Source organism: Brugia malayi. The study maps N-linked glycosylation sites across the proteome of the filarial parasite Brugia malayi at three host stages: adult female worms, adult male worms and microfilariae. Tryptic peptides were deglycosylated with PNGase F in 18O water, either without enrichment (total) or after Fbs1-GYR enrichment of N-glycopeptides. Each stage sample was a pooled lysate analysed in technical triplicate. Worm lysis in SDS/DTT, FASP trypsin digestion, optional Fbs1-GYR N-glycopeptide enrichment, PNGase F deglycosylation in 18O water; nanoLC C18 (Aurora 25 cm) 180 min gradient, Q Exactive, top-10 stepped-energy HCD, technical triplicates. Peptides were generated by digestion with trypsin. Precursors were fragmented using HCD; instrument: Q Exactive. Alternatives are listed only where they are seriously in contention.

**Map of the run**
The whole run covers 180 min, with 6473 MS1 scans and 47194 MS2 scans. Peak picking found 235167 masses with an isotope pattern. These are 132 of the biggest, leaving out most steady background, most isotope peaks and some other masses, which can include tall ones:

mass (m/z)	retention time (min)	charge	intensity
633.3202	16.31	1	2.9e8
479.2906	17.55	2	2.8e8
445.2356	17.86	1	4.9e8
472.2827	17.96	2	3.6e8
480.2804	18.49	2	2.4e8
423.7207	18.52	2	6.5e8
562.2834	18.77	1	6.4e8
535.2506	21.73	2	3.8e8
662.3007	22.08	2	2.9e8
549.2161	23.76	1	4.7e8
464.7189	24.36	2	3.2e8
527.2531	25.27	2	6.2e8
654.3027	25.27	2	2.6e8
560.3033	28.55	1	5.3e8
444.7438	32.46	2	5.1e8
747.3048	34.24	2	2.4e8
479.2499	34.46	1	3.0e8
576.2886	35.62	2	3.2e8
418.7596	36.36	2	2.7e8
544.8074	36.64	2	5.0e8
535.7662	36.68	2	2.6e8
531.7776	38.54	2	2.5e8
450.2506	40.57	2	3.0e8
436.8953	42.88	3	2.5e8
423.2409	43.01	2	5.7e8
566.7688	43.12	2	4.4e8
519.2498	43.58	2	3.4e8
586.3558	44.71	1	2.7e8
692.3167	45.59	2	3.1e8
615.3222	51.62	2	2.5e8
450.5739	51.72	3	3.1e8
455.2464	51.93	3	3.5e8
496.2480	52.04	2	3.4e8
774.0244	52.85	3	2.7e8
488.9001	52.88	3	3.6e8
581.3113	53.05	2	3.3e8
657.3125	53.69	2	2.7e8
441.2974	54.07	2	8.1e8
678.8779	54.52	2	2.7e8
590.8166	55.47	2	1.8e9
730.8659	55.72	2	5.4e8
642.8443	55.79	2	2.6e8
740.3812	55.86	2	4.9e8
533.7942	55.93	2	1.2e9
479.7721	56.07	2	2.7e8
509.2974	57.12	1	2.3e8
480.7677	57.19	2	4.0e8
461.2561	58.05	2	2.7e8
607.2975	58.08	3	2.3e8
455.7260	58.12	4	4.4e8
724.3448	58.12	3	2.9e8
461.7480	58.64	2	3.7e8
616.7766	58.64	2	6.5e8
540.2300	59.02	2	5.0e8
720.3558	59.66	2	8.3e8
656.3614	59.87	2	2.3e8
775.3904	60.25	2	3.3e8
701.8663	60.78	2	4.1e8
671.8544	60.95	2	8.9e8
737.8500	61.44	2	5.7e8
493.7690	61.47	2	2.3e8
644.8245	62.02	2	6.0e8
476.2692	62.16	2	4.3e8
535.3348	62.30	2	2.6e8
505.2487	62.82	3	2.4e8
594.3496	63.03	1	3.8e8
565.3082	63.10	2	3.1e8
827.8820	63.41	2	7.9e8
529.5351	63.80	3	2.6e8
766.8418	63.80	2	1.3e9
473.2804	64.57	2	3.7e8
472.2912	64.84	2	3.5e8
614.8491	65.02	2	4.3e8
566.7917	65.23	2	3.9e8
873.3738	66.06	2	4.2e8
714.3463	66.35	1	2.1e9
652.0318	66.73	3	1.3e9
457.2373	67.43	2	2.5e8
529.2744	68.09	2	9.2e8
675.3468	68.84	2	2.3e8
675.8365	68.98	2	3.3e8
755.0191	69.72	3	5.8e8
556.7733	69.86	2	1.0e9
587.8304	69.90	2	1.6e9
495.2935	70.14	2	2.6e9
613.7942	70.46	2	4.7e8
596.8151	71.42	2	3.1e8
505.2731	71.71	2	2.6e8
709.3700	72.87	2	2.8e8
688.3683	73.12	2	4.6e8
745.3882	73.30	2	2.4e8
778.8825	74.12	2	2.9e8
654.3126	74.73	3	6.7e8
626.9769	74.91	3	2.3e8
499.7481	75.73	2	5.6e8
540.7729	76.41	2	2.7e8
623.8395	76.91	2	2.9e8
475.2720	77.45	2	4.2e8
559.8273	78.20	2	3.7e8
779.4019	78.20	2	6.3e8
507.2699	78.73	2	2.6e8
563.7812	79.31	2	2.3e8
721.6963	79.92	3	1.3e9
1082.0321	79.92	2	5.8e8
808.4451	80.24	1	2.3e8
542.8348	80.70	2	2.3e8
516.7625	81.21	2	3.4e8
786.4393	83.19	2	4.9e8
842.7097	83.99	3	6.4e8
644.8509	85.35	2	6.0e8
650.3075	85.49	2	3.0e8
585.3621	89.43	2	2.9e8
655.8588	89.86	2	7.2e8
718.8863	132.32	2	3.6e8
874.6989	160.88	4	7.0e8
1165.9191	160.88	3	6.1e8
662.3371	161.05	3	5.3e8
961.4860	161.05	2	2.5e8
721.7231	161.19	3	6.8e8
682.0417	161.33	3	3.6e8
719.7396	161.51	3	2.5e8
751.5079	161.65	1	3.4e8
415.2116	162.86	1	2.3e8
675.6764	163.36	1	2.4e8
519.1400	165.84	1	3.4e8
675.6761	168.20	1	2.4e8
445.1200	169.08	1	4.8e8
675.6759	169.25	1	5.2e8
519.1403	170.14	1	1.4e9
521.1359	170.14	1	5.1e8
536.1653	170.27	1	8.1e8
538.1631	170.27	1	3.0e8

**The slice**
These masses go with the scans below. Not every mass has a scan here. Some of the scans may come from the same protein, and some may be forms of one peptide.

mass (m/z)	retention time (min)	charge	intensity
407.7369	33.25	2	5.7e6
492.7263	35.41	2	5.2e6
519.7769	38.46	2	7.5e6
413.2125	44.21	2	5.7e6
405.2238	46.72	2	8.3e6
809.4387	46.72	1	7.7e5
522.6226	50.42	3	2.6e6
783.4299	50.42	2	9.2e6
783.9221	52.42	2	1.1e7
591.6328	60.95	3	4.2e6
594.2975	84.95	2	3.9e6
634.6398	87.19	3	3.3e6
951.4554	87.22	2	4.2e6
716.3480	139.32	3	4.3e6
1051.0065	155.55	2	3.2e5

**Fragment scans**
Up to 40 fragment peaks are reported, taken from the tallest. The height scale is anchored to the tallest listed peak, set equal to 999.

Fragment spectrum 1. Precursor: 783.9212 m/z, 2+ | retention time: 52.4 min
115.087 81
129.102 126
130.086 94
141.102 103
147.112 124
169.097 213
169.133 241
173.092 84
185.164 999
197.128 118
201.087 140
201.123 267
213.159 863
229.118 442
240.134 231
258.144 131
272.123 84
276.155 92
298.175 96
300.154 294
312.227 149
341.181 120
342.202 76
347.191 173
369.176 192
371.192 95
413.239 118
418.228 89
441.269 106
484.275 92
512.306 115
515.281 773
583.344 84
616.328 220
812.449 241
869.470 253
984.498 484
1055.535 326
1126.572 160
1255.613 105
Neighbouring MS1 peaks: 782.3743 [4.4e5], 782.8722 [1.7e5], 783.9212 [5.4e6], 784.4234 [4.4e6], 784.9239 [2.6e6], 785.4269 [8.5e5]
Assignments: 147.112 is y1, 276.155 is y2, 347.191 is y3, 418.228 is y4, 515.281 is y5, 616.328 is y6, 812.449 is y8, 869.470 is y9, 984.498 is y10, 1055.535 is y11, 1126.572 is y12, 1255.613 is y13, 213.159 is b2, 312.227 is b3, 441.269 is b4, 512.306 is b5, 583.344 is b6, 129.102 is y1-H2O, 130.086 is y1-NH3, 258.144 is y2-H2O, 185.164 is a2, 141.102 is int. PA-CO, 169.097 is int. PA, 169.133 is int. PV-CO, 173.092 is int. EA-CO, 197.128 is int. PV, 201.087 is int. EA, 201.123 is int. VT, 229.118 is int. VE, 240.134 is int. PAA, 272.123 is int. EAA, 298.175 is int. PVT, 300.154 is int. VEA, 341.181 is int. TPAA, 342.202 is int. IVE, 369.176 is int. N(deam)GPV, 371.192 is int. VEAA, 413.239 is int. IVEA
Best match: VIVEAAN(deam)GPVTPAAEK (prob. 0.99)
From: Glutamate dehydrogenase (bma-gdh-1.2, A0A0K0JY49)

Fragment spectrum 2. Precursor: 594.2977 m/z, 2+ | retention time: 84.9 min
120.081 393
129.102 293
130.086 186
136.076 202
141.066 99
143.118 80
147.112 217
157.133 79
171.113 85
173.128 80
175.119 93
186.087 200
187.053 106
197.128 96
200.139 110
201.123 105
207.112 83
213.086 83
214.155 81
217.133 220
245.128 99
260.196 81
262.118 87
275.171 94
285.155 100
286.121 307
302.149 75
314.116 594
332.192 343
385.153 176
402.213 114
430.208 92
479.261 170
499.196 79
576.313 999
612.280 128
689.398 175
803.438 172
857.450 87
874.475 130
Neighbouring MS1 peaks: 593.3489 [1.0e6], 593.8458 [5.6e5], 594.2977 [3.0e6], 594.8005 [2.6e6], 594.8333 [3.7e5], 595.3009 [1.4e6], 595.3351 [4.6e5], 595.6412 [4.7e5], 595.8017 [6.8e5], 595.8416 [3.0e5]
Assignments: 147.112 is y1, 275.171 is y3, 332.192 is y4, 479.261 is y5, 576.313 is y6, 689.398 is y7, 803.438 is y8, 874.475 is y9, 314.116 is b3, 385.153 is b4, 499.196 is b5, 612.280 is b6, 129.102 is y1-H2O, 130.086 is y1-NH3, 200.139 is y2-H2O, 201.123 is y2-NH3, 857.450 is y9-NH3, 187.053 is a2, 286.121 is a3, 143.118 is int. AV-CO, 171.113 is int. AV, 186.087 is int. AN, 217.133 is int. PF-CO, 245.128 is int. PF, 262.118 is int. FGG, 285.155 is int. VAN, 302.149 is int. PFG, 430.208 is int. PFGGA, 120.081 is immonium F
Best match: C(pyrocam)AVANIPFGGAK (prob. 0.70)
From: Glutamate dehydrogenase (bma-gdh-1.2, A0A0K0JY49), if the peptide is right

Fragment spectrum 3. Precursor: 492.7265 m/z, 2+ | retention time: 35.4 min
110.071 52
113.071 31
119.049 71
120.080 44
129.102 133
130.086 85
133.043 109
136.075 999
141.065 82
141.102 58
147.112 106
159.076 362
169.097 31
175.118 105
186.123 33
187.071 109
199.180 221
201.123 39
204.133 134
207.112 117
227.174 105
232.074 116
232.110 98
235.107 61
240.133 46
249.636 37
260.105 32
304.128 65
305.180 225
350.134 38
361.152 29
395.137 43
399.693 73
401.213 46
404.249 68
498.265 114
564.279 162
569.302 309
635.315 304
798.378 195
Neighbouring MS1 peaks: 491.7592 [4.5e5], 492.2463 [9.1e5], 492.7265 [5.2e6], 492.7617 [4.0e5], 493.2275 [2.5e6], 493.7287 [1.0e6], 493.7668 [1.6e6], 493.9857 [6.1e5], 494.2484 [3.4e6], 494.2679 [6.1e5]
Assignments: 147.112 is y1, 204.133 is y2, 305.180 is y3, 404.249 is y4, 564.279 is y5, 635.315 is y6, 798.378 is y7, 399.693 is y7++, 187.071 is b2, 350.134 is b3, 129.102 is y1-H2O, 130.086 is y1-NH3, 186.123 is y2-H2O, 159.076 is a2, 201.123 is int. VT, 207.112 is int. AY-CO, 232.074 is int. AC(cam), 232.110 is int. C(cam)V-CO, 235.107 is int. AY, 260.105 is int. C(cam)V, 361.152 is int. C(cam)VT, 395.137 is int. YAC(cam), 133.043 is immonium C(cam), 136.075 is immonium Y
Best match: DAYAC(cam)VTGK (prob. 0.99)
From: Glutamate dehydrogenase (bma-gdh-1.2, A0A0K0JY49)

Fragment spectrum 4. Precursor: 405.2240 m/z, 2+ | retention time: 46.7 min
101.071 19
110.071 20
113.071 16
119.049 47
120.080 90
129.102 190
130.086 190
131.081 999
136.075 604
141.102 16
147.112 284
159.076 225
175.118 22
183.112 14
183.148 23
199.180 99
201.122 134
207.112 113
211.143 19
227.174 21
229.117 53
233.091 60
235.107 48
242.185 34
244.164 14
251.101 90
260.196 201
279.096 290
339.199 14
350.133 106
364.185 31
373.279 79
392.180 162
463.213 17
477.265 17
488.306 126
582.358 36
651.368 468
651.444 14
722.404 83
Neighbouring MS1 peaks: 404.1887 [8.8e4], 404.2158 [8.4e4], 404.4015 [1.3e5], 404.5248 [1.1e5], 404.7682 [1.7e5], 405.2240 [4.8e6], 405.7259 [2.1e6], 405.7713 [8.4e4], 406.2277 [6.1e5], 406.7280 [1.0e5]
Assignments: 147.112 is y1, 260.196 is y2, 373.279 is y3, 488.306 is y4, 651.368 is y5, 722.404 is y6, 159.076 is b2, 129.102 is y1-H2O, 130.086 is y1-NH3, 242.185 is y2-H2O, 131.081 is a2, 199.180 is int. II-CO, 201.122 is int. DI-CO, 207.112 is int. AY-CO, 227.174 is int. II, 229.117 is int. DI, 235.107 is int. AY, 251.101 is int. YD-CO, 279.096 is int. YD, 350.133 is int. AYD, 392.180 is int. YDI, 463.213 is int. AYDI, 136.075 is immonium Y
Best match: SAYDIIK (prob. 0.99)
From: Glutamate dehydrogenase (bma-gdh-1.2, A0A0K0JY49)

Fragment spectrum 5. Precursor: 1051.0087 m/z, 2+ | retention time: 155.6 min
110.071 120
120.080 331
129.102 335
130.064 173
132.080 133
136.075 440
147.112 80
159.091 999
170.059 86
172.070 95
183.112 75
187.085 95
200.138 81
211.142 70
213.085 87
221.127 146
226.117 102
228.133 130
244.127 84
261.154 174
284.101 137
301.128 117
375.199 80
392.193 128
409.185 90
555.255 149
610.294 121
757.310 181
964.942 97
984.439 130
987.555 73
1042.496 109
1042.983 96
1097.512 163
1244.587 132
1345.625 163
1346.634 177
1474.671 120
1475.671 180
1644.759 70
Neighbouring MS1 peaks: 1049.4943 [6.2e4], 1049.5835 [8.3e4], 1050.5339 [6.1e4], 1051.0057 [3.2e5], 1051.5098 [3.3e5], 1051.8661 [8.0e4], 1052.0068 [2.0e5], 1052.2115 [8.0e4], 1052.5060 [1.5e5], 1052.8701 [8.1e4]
Assignments: 147.112 is y1, 261.154 is y2, 392.193 is y3, 555.255 is y4, 757.310 is y6, 984.439 is y8, 1097.512 is y9, 1244.587 is y10, 1345.625 is y11, 1474.671 is y12, 1644.759 is y14, 244.127 is y2-NH3, 610.294 is b6-NH3, 129.102 is a2, 1042.496 is precursor-NH3++, 172.070 is int. NG, 200.138 is int. LN-CO, 228.133 is int. LN, 301.128 is int. WN, 375.199 is int. FLN, 120.080 is immonium F, 136.075 is immonium Y, 159.091 is immonium W, 1346.634 is y11 isotope, 1475.671 is y12 isotope
Best match: GVWNGLETFLNISDYMNK (prob. 0.99)
From: Glutamate dehydrogenase (bma-gdh-1.2, A0A0K0JY49)

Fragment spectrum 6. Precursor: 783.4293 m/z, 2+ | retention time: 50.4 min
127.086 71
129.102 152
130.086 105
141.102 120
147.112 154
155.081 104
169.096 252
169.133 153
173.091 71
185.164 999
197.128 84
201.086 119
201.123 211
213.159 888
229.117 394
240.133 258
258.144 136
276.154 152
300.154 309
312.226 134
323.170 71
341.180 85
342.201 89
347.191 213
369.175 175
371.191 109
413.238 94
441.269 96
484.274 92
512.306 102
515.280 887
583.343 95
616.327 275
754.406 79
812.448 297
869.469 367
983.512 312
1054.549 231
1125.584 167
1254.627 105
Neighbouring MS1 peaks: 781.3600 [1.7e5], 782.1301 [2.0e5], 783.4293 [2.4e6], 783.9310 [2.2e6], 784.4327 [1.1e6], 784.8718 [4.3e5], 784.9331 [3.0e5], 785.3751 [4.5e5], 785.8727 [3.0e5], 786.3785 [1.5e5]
Relative to scan 1, the neutral mass is about 0.98 Da lighter. Shared peaks include that scan's b6, y1, y2, y3, y5, y6, y8 and y9. Moved by the same mass: that scan's y10 to 983.512, y11 to 1054.549, y12 to 1125.584, y13 to 1254.627.
Assignments: 147.112 is y1, 276.154 is y2, 347.191 is y3, 515.280 is y5, 616.327 is y6, 812.448 is y8, 869.469 is y9, 983.512 is y10, 1054.549 is y11, 1125.584 is y12, 1254.627 is y13, 213.159 is b2, 312.226 is b3, 441.269 is b4, 512.306 is b5, 583.343 is b6, 754.406 is b8, 129.102 is y1-H2O, 130.086 is y1-NH3, 258.144 is y2-H2O, 185.164 is a2, 127.086 is int. GP-CO, 141.102 is int. PA-CO, 155.081 is int. GP, 169.096 is int. PA, 169.133 is int. PV-CO, 173.091 is int. EA-CO, 197.128 is int. PV, 201.086 is int. EA, 201.123 is int. VT, 229.117 is int. VE, 240.133 is int. PAA, 300.154 is int. VEA, 341.180 is int. TPAA, 342.201 is int. IVE, 369.175 is int. PAAE, 371.191 is int. VEAA, 413.238 is int. IVEA
Best match: VIVEAANGPVTPAAEK (prob. 0.99)
From: Glutamate dehydrogenase (bma-gdh-1.2, A0A0K0JY49)

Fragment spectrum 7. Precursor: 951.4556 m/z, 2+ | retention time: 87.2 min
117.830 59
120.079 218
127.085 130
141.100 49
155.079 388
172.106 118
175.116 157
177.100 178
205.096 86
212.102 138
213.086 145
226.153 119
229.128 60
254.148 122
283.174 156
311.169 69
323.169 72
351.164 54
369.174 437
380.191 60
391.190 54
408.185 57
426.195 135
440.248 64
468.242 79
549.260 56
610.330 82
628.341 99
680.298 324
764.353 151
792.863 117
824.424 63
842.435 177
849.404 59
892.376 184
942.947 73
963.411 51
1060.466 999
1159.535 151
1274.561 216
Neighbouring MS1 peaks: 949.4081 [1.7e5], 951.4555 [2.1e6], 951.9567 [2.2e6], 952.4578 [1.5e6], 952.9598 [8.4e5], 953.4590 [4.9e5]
Assignments: 175.116 is y1, 391.190 is y3, 549.260 is y5, 680.298 is y6, 892.376 is y8, 963.411 is y9, 1060.466 is y10, 1159.535 is y11, 1274.561 is y12, 764.353 is y15++, 792.863 is y16++, 849.404 is y17++, 205.096 is b2, 628.341 is b7, 842.435 is b9, 610.330 is b7-H2O, 824.424 is b9-H2O, 177.100 is a2, 127.085 is int. GP-CO, 155.079 is int. GP, 212.102 is int. GPG, 213.086 is int. PD, 254.148 is int. PGV, 311.169 is int. GPGV, 369.174 is int. PGVD, 468.242 is int. PGVDV, 120.079 is immonium F
Best match: GFLGPGVDVPAPDMGTSER (prob. 0.99)
From: Glutamate dehydrogenase (bma-gdh-1.2, A0A0K0JY49)

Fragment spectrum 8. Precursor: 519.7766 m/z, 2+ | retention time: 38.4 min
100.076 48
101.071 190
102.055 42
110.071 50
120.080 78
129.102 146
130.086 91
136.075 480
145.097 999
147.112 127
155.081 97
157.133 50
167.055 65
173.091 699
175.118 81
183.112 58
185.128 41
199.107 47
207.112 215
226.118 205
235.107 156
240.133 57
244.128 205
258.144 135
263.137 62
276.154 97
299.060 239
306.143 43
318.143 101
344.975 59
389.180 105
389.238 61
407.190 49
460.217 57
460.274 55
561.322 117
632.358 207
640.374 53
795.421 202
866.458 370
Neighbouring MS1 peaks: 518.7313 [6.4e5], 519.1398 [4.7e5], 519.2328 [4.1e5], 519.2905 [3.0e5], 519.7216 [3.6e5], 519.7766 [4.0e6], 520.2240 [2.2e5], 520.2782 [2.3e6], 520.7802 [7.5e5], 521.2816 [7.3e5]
Assignments: 147.112 is y1, 276.154 is y2, 389.238 is y3, 460.274 is y4, 561.322 is y5, 632.358 is y6, 795.421 is y7, 866.458 is y8, 173.091 is b2, 244.128 is b3, 407.190 is b4, 129.102 is y1-H2O, 130.086 is y1-NH3, 258.144 is y2-H2O, 155.081 is b2-H2O, 226.118 is b3-H2O, 389.180 is b4-H2O, 460.217 is b5-H2O, 145.097 is a2, 157.133 is int. AI-CO, 185.128 is int. AI, 207.112 is int. AY-CO, 235.107 is int. AY, 306.143 is int. AAY, 102.055 is immonium E, 136.075 is immonium Y
Best match: TAAYATAIEK (prob. 0.99)
From: Glutamate dehydrogenase (bma-gdh-1.2, A0A0K0JY49)

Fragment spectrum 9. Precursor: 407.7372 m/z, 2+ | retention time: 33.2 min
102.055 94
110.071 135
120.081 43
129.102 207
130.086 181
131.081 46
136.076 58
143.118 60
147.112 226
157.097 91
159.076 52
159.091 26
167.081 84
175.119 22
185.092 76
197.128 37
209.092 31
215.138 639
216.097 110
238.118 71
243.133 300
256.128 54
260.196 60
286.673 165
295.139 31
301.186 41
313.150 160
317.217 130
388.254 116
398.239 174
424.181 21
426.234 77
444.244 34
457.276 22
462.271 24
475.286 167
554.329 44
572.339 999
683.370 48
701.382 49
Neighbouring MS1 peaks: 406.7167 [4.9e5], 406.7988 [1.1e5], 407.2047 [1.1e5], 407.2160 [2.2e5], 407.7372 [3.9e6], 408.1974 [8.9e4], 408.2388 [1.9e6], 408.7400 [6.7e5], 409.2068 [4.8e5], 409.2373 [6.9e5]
Assignments: 147.112 is y1, 260.196 is y2, 317.217 is y3, 388.254 is y4, 475.286 is y5, 572.339 is y6, 286.673 is y6++, 701.382 is y7, 243.133 is b2, 129.102 is y1-H2O, 130.086 is y1-NH3, 457.276 is y5-H2O, 554.329 is y6-H2O, 683.370 is y7-H2O, 215.138 is a2, 131.081 is int. SA-CO, 157.097 is int. PS-CO, 159.076 is int. SA, 167.081 is int. PS-H2O, 185.092 is int. PS, 216.097 is int. SAG, 238.118 is int. PSA-H2O, 256.128 is int. PSA, 313.150 is int. PSAG, 426.234 is int. PSAGL, 102.055 is immonium E
Best match: IEPSAGLK (prob. 0.99)
From: Glutamate dehydrogenase (bma-gdh-1.2, A0A0K0JY49)

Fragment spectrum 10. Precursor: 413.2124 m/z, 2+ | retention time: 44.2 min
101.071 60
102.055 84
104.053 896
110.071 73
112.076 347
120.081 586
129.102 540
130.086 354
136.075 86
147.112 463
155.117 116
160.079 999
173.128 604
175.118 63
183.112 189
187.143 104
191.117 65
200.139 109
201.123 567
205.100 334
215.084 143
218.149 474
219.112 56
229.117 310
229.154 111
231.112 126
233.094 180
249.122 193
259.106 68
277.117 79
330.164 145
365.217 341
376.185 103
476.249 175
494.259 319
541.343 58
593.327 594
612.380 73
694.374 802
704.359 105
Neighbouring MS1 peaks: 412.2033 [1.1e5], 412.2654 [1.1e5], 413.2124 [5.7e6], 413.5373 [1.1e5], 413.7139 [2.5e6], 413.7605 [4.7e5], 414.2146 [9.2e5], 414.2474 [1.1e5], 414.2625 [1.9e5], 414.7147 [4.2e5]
Assignments: 147.112 is y1, 218.149 is y2, 365.217 is y3, 494.259 is y4, 593.327 is y5, 694.374 is y6, 233.094 is b2, 129.102 is y1-H2O, 130.086 is y1-NH3, 200.139 is y2-H2O, 201.123 is y2-NH3, 476.249 is y4-H2O, 215.084 is b2-H2O, 205.100 is a2, 191.117 is int. FA-CO, 219.112 is int. FA, 229.117 is int. VE, 249.122 is int. EF-CO, 259.106 is int. EF-H2O, 277.117 is int. EF, 330.164 is int. TVE, 376.185 is int. VEF, 102.055 is immonium E, 104.053 is immonium M, 120.081 is immonium F
Best match: MTVEFAK (prob. 0.99)
From: Glutamate dehydrogenase (bma-gdh-1.2, A0A0K0JY49)

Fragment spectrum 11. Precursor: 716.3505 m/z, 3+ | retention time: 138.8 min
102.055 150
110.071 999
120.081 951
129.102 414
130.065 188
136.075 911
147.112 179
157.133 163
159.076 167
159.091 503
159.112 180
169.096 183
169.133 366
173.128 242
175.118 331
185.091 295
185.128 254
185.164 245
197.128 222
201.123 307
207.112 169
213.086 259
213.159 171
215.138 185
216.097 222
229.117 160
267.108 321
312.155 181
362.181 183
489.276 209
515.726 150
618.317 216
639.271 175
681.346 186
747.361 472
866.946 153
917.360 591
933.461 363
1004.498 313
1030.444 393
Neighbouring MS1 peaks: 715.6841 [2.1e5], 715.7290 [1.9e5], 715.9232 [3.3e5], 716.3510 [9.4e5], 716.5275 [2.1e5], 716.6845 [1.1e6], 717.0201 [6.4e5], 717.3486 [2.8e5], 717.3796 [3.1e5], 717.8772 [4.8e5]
Assignments: 175.118 is y1, 489.276 is y4, 618.317 is y5, 747.361 is y6, 933.461 is y8, 1004.498 is y9, 267.108 is b2, 639.271 is b6, 917.360 is b8, 1030.444 is b9, 515.726 is b9++, 362.181 is b3-H2O, 157.133 is int. LA-CO, 159.076 is int. AS, 173.128 is int. SL-CO, 185.128 is int. LA, 201.123 is int. SL, 229.117 is int. ID, 102.055 is immonium E, 110.071 is immonium H, 136.075 is immonium Y
Best match: HEIDSGYDLLASVEESLNR (prob. 0.90)
From: Glutamate dehydrogenase (bma-gdh-1.2, A0A0K0JY49)

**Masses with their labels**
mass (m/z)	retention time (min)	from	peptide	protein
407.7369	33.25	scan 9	IEPSAGLK	bma-gdh-1.2
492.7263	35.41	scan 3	DAYAC(cam)VTGK	bma-gdh-1.2
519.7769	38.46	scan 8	TAAYATAIEK	bma-gdh-1.2
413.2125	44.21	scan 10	MTVEFAK	bma-gdh-1.2
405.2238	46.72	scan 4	SAYDIIK	bma-gdh-1.2
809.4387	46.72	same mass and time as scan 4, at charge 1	SAYDIIK	bma-gdh-1.2
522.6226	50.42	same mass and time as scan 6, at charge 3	VIVEAANGPVTPAAEK	bma-gdh-1.2
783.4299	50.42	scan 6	VIVEAANGPVTPAAEK	bma-gdh-1.2
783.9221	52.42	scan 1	VIVEAAN(deam)GPVTPAAEK	bma-gdh-1.2
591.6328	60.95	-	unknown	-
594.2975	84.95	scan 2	C(pyrocam)AVANIPFGGAK (uncertain)	bma-gdh-1.2, if the peptide is right
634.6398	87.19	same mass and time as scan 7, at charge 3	GFLGPGVDVPAPDMGTSER	bma-gdh-1.2
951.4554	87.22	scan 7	GFLGPGVDVPAPDMGTSER	bma-gdh-1.2
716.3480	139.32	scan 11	HEIDSGYDLLASVEESLNR	bma-gdh-1.2
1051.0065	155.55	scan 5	GVWNGLETFLNISDYMNK	bma-gdh-1.2

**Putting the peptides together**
- Scans 1, 3, 4, 5, 6, 7, 8, 9, 10 and 11: 9 peptides of Glutamate dehydrogenase (bma-gdh-1.2, A0A0K0JY49). These scans cover residues 176-182, 184-202, 221-229, 246-263, 373-388, 432-450, 458-465, 488-494 and 507-516 of its 529 residues. Scan 2 may belong here too.